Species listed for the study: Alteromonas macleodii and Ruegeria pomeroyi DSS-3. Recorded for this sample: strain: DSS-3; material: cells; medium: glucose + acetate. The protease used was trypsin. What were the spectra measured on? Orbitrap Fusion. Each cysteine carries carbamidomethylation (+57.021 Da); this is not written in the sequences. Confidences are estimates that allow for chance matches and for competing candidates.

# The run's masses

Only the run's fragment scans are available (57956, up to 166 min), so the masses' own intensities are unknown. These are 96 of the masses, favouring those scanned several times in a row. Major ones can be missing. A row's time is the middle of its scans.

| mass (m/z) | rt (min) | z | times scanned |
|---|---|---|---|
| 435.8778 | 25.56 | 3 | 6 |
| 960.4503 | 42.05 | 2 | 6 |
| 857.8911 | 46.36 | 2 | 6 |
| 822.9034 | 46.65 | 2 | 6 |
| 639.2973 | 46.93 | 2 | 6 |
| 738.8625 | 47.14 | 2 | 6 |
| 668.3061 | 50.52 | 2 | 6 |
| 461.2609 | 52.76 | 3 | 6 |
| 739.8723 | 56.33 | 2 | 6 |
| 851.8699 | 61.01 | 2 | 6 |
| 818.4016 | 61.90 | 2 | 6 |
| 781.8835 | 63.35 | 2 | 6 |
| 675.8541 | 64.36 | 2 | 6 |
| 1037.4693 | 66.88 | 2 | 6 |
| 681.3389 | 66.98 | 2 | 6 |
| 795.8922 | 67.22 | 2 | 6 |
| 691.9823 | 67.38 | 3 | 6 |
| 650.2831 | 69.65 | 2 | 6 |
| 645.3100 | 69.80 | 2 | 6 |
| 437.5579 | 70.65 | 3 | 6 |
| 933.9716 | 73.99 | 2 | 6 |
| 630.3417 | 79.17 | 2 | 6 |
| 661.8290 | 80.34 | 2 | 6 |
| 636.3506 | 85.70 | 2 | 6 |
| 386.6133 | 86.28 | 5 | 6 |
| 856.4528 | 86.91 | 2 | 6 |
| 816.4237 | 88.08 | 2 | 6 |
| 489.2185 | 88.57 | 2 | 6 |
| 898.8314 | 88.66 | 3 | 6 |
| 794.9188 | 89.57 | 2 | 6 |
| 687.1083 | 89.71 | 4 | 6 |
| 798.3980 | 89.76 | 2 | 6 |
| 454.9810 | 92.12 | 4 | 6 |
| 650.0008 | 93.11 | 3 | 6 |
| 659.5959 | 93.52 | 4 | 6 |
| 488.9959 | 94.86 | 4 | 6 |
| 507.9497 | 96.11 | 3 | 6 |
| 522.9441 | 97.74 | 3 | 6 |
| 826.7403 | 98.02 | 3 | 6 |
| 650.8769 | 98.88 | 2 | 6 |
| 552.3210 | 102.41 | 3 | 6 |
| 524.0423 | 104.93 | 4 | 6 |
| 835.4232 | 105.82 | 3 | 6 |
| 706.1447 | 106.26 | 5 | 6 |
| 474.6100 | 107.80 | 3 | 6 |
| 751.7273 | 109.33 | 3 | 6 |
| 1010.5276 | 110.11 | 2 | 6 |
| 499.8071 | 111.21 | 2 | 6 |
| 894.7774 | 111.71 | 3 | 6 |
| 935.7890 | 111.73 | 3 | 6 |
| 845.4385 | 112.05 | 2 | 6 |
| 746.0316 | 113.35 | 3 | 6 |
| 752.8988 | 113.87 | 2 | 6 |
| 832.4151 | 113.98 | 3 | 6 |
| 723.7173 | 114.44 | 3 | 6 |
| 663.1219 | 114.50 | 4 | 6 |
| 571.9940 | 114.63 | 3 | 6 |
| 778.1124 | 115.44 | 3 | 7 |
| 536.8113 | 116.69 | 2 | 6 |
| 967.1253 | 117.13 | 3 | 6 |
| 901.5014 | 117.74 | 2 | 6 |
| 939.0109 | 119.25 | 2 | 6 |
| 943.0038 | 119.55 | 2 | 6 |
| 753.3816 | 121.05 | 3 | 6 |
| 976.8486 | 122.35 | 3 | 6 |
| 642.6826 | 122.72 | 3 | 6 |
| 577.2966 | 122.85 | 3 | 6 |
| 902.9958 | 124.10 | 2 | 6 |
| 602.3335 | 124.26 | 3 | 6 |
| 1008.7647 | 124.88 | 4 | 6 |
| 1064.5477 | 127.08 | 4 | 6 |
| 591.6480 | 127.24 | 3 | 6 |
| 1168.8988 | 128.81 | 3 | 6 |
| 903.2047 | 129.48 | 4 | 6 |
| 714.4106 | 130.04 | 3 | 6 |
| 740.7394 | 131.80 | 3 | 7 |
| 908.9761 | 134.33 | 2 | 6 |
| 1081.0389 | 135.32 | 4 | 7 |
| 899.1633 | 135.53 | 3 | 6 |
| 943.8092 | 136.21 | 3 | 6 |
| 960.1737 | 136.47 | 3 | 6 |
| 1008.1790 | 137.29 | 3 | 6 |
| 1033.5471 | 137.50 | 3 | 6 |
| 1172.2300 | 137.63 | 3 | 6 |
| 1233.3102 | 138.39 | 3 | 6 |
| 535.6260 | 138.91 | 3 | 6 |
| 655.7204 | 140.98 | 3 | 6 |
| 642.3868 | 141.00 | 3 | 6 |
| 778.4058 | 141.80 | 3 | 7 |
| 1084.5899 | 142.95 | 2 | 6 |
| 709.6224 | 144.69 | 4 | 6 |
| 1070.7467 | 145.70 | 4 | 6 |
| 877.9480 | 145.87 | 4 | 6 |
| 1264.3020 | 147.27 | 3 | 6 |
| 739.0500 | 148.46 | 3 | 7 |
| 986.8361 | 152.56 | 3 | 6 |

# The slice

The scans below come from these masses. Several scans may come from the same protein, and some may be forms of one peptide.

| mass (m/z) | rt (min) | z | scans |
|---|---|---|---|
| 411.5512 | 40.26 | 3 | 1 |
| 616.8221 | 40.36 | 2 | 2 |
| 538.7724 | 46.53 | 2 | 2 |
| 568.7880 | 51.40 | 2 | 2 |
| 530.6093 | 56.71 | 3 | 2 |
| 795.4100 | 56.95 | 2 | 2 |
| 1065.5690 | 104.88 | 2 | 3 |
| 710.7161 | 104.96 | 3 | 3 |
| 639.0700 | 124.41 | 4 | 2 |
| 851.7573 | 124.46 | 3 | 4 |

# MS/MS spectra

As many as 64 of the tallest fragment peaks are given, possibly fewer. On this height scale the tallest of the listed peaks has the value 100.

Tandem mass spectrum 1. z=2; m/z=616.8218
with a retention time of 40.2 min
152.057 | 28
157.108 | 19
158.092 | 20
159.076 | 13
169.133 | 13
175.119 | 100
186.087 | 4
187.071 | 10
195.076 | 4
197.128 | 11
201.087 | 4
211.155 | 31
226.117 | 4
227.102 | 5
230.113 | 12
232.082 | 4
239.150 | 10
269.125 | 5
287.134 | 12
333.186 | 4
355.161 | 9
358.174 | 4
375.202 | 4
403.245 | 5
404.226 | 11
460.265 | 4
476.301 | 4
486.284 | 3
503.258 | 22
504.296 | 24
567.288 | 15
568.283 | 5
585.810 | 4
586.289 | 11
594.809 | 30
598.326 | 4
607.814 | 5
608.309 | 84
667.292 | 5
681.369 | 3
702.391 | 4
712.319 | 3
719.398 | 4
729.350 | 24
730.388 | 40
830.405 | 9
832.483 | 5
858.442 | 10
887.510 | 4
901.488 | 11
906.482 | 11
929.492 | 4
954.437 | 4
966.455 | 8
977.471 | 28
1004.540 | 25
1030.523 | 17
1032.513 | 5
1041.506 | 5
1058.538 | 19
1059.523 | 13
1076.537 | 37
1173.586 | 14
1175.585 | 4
Putative peptide: RVFTPEQAER
Estimated confidence: almost certain
Alternatives: none in contention
Protein: Outer membrane protein assembly factor BamA (bamA, Q5LSU6)
Assigned peaks: [(175.12, "y1"), (375.20, "y3"), (503.26, "y4"), (729.35, "y6"), (830.41, "y7"), (977.47, "y8"), (1076.54, "y9"), (403.25, "b3"), (504.30, "b4"), (730.39, "b6"), (858.44, "b7"), (929.49, "b8"), (1058.54, "b9"), (157.11, "y1-H2O"), (158.09, "y1-NH3"), (287.13, "y2-NH3"), (358.17, "y3-NH3"), (712.32, "y6-NH3"), (1059.52, "y9-NH3"), (239.15, "b2-NH3"), (486.28, "b4-H2O"), (1041.51, "b9-NH3"), (476.30, "a4"), (702.39, "a6"), (901.49, "a8"), (607.81, "parent-H2O 2+"), (608.31, "parent-NH3 2+"), (201.09, "internal-AE"), (227.10, "internal-PE"), (355.16, "internal-PEQ")]

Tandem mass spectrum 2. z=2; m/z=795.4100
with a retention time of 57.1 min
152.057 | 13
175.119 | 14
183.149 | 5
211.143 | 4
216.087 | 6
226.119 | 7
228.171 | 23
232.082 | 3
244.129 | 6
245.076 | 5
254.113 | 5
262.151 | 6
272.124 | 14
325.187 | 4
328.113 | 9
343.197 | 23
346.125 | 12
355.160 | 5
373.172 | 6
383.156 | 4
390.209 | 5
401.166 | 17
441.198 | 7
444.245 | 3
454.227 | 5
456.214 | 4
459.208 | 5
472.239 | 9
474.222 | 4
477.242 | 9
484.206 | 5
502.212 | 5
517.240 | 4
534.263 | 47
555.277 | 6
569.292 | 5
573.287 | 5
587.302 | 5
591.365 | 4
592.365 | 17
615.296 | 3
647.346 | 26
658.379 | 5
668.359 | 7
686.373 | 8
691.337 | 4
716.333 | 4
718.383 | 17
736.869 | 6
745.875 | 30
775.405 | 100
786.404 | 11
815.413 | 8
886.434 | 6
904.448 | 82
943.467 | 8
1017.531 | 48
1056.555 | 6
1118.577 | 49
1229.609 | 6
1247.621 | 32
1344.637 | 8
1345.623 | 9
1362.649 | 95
Putative peptide: VKDETLEGAIGSQSR
Estimated confidence: almost certain
Alternatives: none in contention
Protein: Outer membrane protein assembly factor BamA (bamA, Q5LSU6)
Assigned peaks: [(175.12, "y1"), (262.15, "y2"), (390.21, "y3"), (477.24, "y4"), (534.26, "y5"), (647.35, "y6"), (718.38, "y7"), (775.41, "y8"), (904.45, "y9"), (1017.53, "y10"), (1118.58, "y11"), (1247.62, "y12"), (1362.65, "y13"), (745.88, "y14 2+"), (228.17, "b2"), (343.20, "b3"), (472.24, "b4"), (573.29, "b5"), (686.37, "b6"), (815.41, "b7"), (943.47, "b9"), (1056.56, "b10"), (517.24, "y5-NH3"), (886.43, "y9-H2O"), (1229.61, "y12-H2O"), (1344.64, "y13-H2O"), (1345.62, "y13-NH3"), (736.87, "y14-H2O 2+"), (211.14, "b2-NH3"), (325.19, "b3-H2O"), (454.23, "b4-H2O"), (555.28, "b5-H2O"), (668.36, "b6-H2O"), (444.25, "a4"), (658.38, "a6"), (786.40, "parent-H2O 2+"), (244.13, "internal-KD"), (245.08, "internal-DE"), (328.11, "internal-DET-H2O"), (346.13, "internal-DET"), (355.16, "internal-KDE-H2O"), (373.17, "internal-KDE"), (459.21, "internal-DETL"), (474.22, "internal-KDET")]

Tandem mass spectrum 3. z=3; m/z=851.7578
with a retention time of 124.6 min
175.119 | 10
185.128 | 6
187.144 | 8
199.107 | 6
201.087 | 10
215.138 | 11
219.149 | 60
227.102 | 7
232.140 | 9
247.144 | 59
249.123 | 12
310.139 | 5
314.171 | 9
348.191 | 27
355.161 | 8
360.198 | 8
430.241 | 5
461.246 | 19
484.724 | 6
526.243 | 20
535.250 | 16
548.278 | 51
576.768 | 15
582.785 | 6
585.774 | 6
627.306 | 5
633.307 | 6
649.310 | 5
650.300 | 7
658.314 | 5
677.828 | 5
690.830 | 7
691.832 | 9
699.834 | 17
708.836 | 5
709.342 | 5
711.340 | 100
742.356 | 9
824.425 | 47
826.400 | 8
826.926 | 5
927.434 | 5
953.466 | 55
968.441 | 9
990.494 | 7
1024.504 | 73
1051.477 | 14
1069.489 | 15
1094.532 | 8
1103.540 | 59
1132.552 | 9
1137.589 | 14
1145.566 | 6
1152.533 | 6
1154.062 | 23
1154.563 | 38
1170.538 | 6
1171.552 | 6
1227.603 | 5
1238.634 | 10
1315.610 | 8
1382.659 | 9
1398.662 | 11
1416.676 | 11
Putative peptide: VFTPEQAERDAATIAEIYSTQGR
Estimated confidence: almost certain
Alternatives: none in contention
Protein: Outer membrane protein assembly factor BamA (bamA, Q5LSU6)
Assigned peaks: [(175.12, "y1"), (232.14, "y2"), (360.20, "y3"), (461.25, "y4"), (548.28, "y5"), (711.34, "y6"), (824.43, "y7"), (953.47, "y8"), (1024.50, "y9"), (1137.59, "y10"), (1238.63, "y11"), (990.49, "y18 2+"), (1103.54, "y20 2+"), (1154.06, "y21 2+"), (1227.60, "y22 2+"), (247.14, "b2"), (348.19, "b3"), (658.31, "b12 2+"), (1416.68, "b13"), (708.84, "b13 2+"), (1094.53, "y20-H2O 2+"), (649.31, "b12-H2O 2+"), (1398.66, "b13-H2O"), (699.83, "b13-H2O 2+"), (219.15, "a2"), (185.13, "internal-IA"), (187.14, "internal-TI-CO"), (199.11, "internal-TP"), (201.09, "internal-AE"), (215.14, "internal-TI"), (227.10, "internal-PE"), (249.12, "internal-FT"), (314.17, "internal-IAE"), (355.16, "internal-PEQ"), (709.34, "b13 2+ isotope"), (1154.56, "y21 2+ isotope")]

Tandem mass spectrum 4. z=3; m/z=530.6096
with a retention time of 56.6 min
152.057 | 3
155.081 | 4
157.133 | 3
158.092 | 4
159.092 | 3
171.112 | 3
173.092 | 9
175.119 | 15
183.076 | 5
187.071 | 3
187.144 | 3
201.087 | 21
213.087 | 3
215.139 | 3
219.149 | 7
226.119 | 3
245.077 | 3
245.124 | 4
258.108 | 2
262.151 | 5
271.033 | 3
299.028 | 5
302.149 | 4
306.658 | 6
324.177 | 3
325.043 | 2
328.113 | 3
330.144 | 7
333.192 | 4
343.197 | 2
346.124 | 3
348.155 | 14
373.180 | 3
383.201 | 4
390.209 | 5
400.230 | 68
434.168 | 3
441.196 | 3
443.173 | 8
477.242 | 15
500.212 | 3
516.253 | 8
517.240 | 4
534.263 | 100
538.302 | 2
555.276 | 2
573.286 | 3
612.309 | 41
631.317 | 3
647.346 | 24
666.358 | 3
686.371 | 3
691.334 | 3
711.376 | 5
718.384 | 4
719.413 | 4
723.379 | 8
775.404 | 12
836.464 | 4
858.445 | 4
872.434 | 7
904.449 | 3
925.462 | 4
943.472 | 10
Same neutral mass as scan 2, in a different charge state. Shared peaks include scan 2's y2, y3, y4, y5, y6, y7, y8 and y9.
Putative peptide: VKDETLEGAIGSQSR
Estimated confidence: almost certain
Alternatives: none in contention
Protein: Outer membrane protein assembly factor BamA (bamA, Q5LSU6)
Assigned peaks: [(175.12, "y1"), (262.15, "y2"), (390.21, "y3"), (477.24, "y4"), (534.26, "y5"), (647.35, "y6"), (324.18, "y6 2+"), (718.38, "y7"), (775.40, "y8"), (904.45, "y9"), (343.20, "b3"), (573.29, "b5"), (686.37, "b6"), (872.43, "b8"), (943.47, "b9"), (158.09, "y1-NH3"), (245.12, "y2-NH3"), (373.18, "y3-NH3"), (516.25, "y5-H2O"), (517.24, "y5-NH3"), (555.28, "b5-H2O"), (925.46, "b9-H2O"), (171.11, "internal-IG"), (187.07, "internal-EG"), (187.14, "internal-TL-CO"), (215.14, "internal-TL"), (245.08, "internal-DE"), (258.11, "internal-EGA"), (328.11, "internal-DET-H2O"), (346.12, "internal-DET")]

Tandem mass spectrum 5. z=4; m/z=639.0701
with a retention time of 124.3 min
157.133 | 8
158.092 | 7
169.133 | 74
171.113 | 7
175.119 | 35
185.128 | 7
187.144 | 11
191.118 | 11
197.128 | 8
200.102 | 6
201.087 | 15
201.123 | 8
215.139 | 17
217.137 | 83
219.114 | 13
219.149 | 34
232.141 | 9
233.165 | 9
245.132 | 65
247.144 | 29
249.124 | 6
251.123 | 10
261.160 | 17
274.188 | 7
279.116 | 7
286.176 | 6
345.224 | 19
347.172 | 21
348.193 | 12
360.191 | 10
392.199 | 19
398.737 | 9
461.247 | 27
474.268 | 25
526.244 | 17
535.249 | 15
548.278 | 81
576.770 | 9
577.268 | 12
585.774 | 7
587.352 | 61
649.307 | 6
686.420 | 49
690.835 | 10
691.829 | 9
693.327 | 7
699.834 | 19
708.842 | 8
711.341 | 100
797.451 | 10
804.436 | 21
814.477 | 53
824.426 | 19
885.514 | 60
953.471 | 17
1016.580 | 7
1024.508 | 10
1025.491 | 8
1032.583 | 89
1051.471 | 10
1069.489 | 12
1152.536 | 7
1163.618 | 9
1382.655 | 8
Same neutral mass as scan 3, in a different charge state and at about the same time. Recurring here: that scan's y1, y2, y4, y5, y6, y7, y8 and y9.
Putative peptide: VFTPEQAERDAATIAEIYSTQGR
Estimated confidence: almost certain
Alternatives: none in contention
Protein: Outer membrane protein assembly factor BamA (bamA, Q5LSU6)
Assigned peaks: [(175.12, "y1"), (232.14, "y2"), (461.25, "y4"), (548.28, "y5"), (711.34, "y6"), (824.43, "y7"), (953.47, "y8"), (1024.51, "y9"), (247.14, "b2"), (348.19, "b3"), (708.84, "b13 2+"), (158.09, "y1-NH3"), (693.33, "y6-H2O"), (347.17, "y6-H2O 2+"), (649.31, "b12-H2O 2+"), (699.83, "b13-H2O 2+"), (219.15, "a2"), (286.18, "internal-ATI")]

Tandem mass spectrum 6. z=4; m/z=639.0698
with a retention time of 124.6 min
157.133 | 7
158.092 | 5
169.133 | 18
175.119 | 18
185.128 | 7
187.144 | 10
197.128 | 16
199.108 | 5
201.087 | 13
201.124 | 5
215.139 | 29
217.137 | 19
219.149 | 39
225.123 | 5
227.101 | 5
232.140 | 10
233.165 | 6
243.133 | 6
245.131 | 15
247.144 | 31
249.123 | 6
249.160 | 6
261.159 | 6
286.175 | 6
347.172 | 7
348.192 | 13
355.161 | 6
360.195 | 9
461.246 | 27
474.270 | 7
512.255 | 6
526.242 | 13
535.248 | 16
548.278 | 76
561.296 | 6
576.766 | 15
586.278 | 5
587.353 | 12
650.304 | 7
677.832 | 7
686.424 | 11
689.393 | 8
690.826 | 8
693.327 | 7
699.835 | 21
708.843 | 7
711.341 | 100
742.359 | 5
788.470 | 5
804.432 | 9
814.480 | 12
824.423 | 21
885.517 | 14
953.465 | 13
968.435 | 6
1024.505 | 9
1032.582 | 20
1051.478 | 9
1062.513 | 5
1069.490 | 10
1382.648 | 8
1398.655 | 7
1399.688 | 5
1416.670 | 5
Same precursor as scan 5 and at about the same time. The peaks in common include that scan's y1, y2, y4, y5, y6, y7, y8 and y9.
Putative peptide: VFTPEQAERDAATIAEIYSTQGR
Estimated confidence: almost certain
Alternatives: none in contention
Protein: Outer membrane protein assembly factor BamA (bamA, Q5LSU6)
Assigned peaks: [(175.12, "y1"), (232.14, "y2"), (360.20, "y3"), (461.25, "y4"), (548.28, "y5"), (711.34, "y6"), (824.42, "y7"), (953.47, "y8"), (1024.51, "y9"), (247.14, "b2"), (348.19, "b3"), (1416.67, "b13"), (708.84, "b13 2+"), (158.09, "y1-NH3"), (693.33, "y6-H2O"), (347.17, "y6-H2O 2+"), (1398.66, "b13-H2O"), (699.84, "b13-H2O 2+"), (219.15, "a2"), (157.13, "internal-IA-CO"), (185.13, "internal-IA"), (187.14, "internal-TI-CO"), (197.13, "internal-TI-H2O"), (199.11, "internal-TP"), (201.09, "internal-AE"), (215.14, "internal-TI"), (225.12, "internal-EI-H2O"), (227.10, "internal-PE"), (243.13, "internal-EI"), (249.12, "internal-FT"), (286.18, "internal-ATI"), (355.16, "internal-PEQ")]

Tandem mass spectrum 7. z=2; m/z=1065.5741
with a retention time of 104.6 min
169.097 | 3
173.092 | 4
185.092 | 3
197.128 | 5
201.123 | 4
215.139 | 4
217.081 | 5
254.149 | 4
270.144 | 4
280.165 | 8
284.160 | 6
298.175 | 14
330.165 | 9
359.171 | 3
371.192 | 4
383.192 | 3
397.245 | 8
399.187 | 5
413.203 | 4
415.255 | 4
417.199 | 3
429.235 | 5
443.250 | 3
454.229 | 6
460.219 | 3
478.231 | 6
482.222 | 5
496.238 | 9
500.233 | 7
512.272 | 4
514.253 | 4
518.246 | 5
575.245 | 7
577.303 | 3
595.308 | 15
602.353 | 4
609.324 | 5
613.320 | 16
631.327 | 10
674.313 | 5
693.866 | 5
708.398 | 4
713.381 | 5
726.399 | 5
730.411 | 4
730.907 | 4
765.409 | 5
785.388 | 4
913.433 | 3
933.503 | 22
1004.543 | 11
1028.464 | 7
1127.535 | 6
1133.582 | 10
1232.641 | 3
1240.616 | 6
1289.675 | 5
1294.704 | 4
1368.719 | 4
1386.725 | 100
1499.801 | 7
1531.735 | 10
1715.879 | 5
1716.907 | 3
Putative peptide: ITTVSEIPGVEAPAYQDVLK
Estimated confidence: almost certain
Alternatives: none in contention
Protein: Outer membrane protein assembly factor BamA (bamA, Q5LSU6)
Assigned peaks: [(602.35, "y5"), (765.41, "y6"), (933.50, "y8"), (1004.54, "y9"), (1133.58, "y10"), (1232.64, "y11"), (1289.68, "y12"), (1386.73, "y13"), (693.87, "y13 2+"), (1499.80, "y14"), (1715.88, "y16"), (215.14, "b2"), (415.26, "b4"), (631.33, "b6"), (1294.70, "b13"), (1368.72, "y13-H2O"), (197.13, "b2-H2O"), (298.18, "b3-H2O"), (397.25, "b4-H2O"), (613.32, "b6-H2O"), (726.40, "b7-H2O"), (169.10, "internal-AP"), (201.12, "internal-TV"), (217.08, "internal-SE"), (254.15, "internal-PGV"), (330.17, "internal-SEI"), (383.19, "internal-PGVE"), (417.20, "internal-TVSE"), (429.24, "internal-VSEI"), (454.23, "internal-PGVEA"), (460.22, "internal-PAYQ"), (575.25, "internal-PAYQD"), (674.31, "internal-PAYQDV")]

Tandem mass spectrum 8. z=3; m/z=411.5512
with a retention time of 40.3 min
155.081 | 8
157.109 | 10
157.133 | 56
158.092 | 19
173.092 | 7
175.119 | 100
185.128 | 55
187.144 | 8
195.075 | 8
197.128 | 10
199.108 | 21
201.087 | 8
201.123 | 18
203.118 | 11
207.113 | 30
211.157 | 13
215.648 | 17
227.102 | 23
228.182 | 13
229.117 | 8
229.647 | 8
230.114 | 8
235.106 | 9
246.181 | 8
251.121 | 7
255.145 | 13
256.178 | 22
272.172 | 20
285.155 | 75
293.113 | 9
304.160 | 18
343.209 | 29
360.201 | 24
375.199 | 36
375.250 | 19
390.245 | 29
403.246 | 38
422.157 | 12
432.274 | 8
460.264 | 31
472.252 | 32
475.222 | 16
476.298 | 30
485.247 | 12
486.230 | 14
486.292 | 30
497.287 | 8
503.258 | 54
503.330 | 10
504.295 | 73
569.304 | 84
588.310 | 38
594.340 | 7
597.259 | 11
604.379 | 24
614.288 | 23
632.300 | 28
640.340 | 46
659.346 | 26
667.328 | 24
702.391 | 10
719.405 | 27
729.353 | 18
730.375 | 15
Same neutral mass as scan 1, at another charge and at about the same time. Recurring here: scan 1's b3, b4, y1, y3, y4 and y6.
Putative peptide: RVFTPEQAER
Estimated confidence: almost certain
Alternatives: none in contention
Protein: Outer membrane protein assembly factor BamA (bamA, Q5LSU6)
Assigned peaks: [(175.12, "y1"), (304.16, "y2"), (375.20, "y3"), (503.26, "y4"), (632.30, "y5"), (729.35, "y6"), (256.18, "b2"), (403.25, "b3"), (504.30, "b4"), (157.11, "y1-H2O"), (158.09, "y1-NH3"), (485.25, "y4-H2O"), (486.23, "y4-NH3"), (614.29, "y5-H2O"), (228.18, "a2"), (375.25, "a3"), (476.30, "a4"), (475.22, "internal-FTPE")]

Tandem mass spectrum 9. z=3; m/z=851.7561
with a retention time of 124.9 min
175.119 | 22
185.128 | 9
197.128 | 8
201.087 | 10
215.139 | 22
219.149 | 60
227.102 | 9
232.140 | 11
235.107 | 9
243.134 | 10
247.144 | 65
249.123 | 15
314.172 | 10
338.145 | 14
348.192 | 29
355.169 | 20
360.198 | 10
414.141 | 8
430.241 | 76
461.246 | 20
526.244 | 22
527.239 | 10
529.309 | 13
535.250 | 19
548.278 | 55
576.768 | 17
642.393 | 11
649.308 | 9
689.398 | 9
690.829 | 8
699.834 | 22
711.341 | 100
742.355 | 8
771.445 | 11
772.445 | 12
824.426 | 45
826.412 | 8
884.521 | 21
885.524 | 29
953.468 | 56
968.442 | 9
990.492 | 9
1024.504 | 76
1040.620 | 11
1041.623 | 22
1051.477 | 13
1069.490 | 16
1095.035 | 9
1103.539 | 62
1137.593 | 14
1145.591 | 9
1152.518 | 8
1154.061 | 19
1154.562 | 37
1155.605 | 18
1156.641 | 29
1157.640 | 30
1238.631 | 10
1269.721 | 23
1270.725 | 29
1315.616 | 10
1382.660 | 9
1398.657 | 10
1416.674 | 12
Same neutral mass as scan 6, in a different charge state and at about the same time. Recurring here: that scan's y2, y3, y4, y5, y6, y7, y8 and y9.
Putative peptide: VFTPEQAERDAATIAEIYSTQGR
Estimated confidence: almost certain
Alternatives: none in contention
Protein: Outer membrane protein assembly factor BamA (bamA, Q5LSU6)
Assigned peaks: [(175.12, "y1"), (232.14, "y2"), (360.20, "y3"), (461.25, "y4"), (548.28, "y5"), (711.34, "y6"), (824.43, "y7"), (953.47, "y8"), (1024.50, "y9"), (1137.59, "y10"), (1238.63, "y11"), (990.49, "y18 2+"), (1103.54, "y20 2+"), (1154.06, "y21 2+"), (247.14, "b2"), (348.19, "b3"), (1315.62, "b12"), (1416.67, "b13"), (1095.04, "y20-NH3 2+"), (649.31, "b12-H2O 2+"), (1398.66, "b13-H2O"), (699.83, "b13-H2O 2+"), (219.15, "a2"), (185.13, "internal-IA"), (197.13, "internal-TI-H2O"), (201.09, "internal-AE"), (215.14, "internal-TI"), (227.10, "internal-PE"), (243.13, "internal-EI"), (249.12, "internal-FT"), (314.17, "internal-IAE"), (1154.56, "y21 2+ isotope")]

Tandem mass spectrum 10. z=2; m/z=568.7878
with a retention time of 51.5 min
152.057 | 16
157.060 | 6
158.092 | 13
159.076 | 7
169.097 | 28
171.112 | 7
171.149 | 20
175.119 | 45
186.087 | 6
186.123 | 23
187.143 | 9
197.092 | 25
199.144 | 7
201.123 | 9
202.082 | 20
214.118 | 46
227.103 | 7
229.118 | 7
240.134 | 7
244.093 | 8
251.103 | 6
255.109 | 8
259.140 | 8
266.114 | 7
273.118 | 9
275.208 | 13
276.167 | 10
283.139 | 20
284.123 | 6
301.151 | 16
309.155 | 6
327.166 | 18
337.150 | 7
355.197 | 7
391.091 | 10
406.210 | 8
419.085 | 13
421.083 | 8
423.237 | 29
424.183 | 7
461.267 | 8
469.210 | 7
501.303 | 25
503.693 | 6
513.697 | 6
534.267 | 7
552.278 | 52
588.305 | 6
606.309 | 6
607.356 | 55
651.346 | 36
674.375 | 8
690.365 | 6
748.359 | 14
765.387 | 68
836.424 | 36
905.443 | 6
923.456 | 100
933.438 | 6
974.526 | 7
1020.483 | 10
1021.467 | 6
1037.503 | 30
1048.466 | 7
Putative peptide: VNSANVEFTR
Estimated confidence: almost certain
Alternatives: none in contention
Protein: Outer membrane protein assembly factor BamA (bamA, Q5LSU6)
Assigned peaks: [(175.12, "y1"), (276.17, "y2"), (423.24, "y3"), (552.28, "y4"), (651.35, "y5"), (765.39, "y6"), (836.42, "y7"), (923.46, "y8"), (1037.50, "y9"), (214.12, "b2"), (301.15, "b3"), (158.09, "y1-NH3"), (259.14, "y2-NH3"), (406.21, "y3-NH3"), (534.27, "y4-H2O"), (748.36, "y6-NH3"), (905.44, "y8-H2O"), (1020.48, "y9-NH3"), (197.09, "b2-NH3"), (283.14, "b3-H2O"), (284.12, "b3-NH3"), (469.21, "b5-NH3"), (186.12, "a2"), (159.08, "internal-SA"), (186.09, "internal-AN"), (201.12, "internal-VE-CO"), (202.08, "internal-NS"), (229.12, "internal-VE"), (255.11, "internal-NSA-H2O"), (273.12, "internal-NSA")]

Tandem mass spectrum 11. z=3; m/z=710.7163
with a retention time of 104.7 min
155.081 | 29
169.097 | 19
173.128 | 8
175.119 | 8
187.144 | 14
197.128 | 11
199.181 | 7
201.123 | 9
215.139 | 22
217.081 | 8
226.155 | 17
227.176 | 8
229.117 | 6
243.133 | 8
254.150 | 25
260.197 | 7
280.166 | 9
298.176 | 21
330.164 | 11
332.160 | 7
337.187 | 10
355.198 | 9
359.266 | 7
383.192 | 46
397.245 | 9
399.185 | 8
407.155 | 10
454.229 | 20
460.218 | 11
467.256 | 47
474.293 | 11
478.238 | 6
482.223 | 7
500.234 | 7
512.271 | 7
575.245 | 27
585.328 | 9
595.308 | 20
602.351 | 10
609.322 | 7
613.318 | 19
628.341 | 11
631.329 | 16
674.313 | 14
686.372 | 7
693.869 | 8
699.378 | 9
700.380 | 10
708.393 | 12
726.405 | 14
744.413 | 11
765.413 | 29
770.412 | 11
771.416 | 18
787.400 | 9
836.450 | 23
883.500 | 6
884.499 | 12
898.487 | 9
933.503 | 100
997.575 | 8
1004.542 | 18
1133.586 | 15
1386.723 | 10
The same neutral mass as scan 7, in a different charge state and at about the same time. Shared peaks include scan 7's b6, y5, y6, y8, y9, y10, y13 and y13 2+.
Putative peptide: ITTVSEIPGVEAPAYQDVLK
Estimated confidence: almost certain
Alternatives: none in contention
Protein: Outer membrane protein assembly factor BamA (bamA, Q5LSU6)
Assigned peaks: [(260.20, "y2"), (359.27, "y3"), (474.29, "y4"), (602.35, "y5"), (765.41, "y6"), (836.45, "y7"), (933.50, "y8"), (467.26, "y8 2+"), (1004.54, "y9"), (1133.59, "y10"), (1386.72, "y13"), (693.87, "y13 2+"), (215.14, "b2"), (631.33, "b6"), (744.41, "b7"), (898.49, "b9"), (585.33, "y5-NH3"), (197.13, "b2-H2O"), (298.18, "b3-H2O"), (397.25, "b4-H2O"), (613.32, "b6-H2O"), (726.41, "b7-H2O"), (187.14, "a2"), (155.08, "internal-PG"), (169.10, "internal-AP"), (173.13, "internal-TV-CO"), (201.12, "internal-TV"), (217.08, "internal-SE"), (229.12, "internal-VE"), (243.13, "internal-EI"), (254.15, "internal-PGV"), (330.16, "internal-SEI"), (332.16, "internal-PAY"), (383.19, "internal-PGVE"), (407.16, "internal-YQD"), (454.23, "internal-PGVEA"), (460.22, "internal-PAYQ"), (575.25, "internal-PAYQD"), (674.31, "internal-PAYQDV")]

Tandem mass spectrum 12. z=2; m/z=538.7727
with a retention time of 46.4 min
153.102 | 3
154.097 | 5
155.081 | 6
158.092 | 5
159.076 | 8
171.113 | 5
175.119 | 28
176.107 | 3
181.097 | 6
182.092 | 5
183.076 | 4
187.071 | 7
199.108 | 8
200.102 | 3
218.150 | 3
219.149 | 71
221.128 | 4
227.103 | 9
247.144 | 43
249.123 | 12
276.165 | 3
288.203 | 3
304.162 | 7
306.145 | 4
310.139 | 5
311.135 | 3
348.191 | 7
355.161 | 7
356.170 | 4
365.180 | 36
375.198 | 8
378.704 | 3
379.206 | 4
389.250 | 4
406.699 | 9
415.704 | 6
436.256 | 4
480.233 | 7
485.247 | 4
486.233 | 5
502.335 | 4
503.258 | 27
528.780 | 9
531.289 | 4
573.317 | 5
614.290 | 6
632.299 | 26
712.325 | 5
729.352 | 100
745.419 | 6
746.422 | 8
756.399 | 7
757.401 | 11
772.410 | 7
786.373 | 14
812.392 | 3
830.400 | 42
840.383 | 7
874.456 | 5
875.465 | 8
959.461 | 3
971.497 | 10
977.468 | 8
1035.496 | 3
Compared with scan 1, this peptide measures about 156.10 Da lighter. The peaks in common include that scan's y1, y3, y4, y6, y7 and y8. Moved by the same mass: that scan's b3 to 247.14 (b2 here), b4 to 348.19 (b3 here).
Putative peptide: VFTPEQAER
Estimated confidence: almost certain
Alternatives: none in contention
Protein: Outer membrane protein assembly factor BamA (bamA, Q5LSU6)
Assigned peaks: [(175.12, "y1"), (304.16, "y2"), (375.20, "y3"), (503.26, "y4"), (632.30, "y5"), (729.35, "y6"), (365.18, "y6 2+"), (830.40, "y7"), (415.70, "y7 2+"), (977.47, "y8"), (247.14, "b2"), (348.19, "b3"), (158.09, "y1-NH3"), (485.25, "y4-H2O"), (486.23, "y4-NH3"), (614.29, "y5-H2O"), (712.33, "y6-NH3"), (812.39, "y7-H2O"), (406.70, "y7-H2O 2+"), (959.46, "y8-H2O"), (480.23, "y8-H2O 2+"), (219.15, "a2"), (171.11, "internal-TP-CO"), (181.10, "internal-TP-H2O"), (199.11, "internal-TP"), (200.10, "internal-QA"), (221.13, "internal-FT-CO"), (227.10, "internal-PE"), (249.12, "internal-FT"), (355.16, "internal-PEQ")]

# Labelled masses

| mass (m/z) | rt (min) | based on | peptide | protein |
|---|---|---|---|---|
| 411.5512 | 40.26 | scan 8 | RVFTPEQAER | bamA |
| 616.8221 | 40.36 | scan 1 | RVFTPEQAER | bamA |
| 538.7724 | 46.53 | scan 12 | VFTPEQAER | bamA |
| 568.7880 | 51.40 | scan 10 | VNSANVEFTR | bamA |
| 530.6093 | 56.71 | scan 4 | VKDETLEGAIGSQSR | bamA |
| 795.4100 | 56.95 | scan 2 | VKDETLEGAIGSQSR | bamA |
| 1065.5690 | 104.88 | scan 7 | ITTVSEIPGVEAPAYQDVLK | bamA |
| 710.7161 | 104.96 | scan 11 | ITTVSEIPGVEAPAYQDVLK | bamA |
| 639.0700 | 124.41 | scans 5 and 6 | VFTPEQAERDAATIAEIYSTQGR | bamA |
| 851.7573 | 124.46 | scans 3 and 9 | VFTPEQAERDAATIAEIYSTQGR | bamA |

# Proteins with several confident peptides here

- Scans 1, 2, 3, 4, 5, 6, 7, 8, 9, 10, 11 and 12: 6 peptides of Outer membrane protein assembly factor BamA (bamA, Q5LSU6). These scans cover residues 129-167, 261-270 and 292-311 of its 787 residues.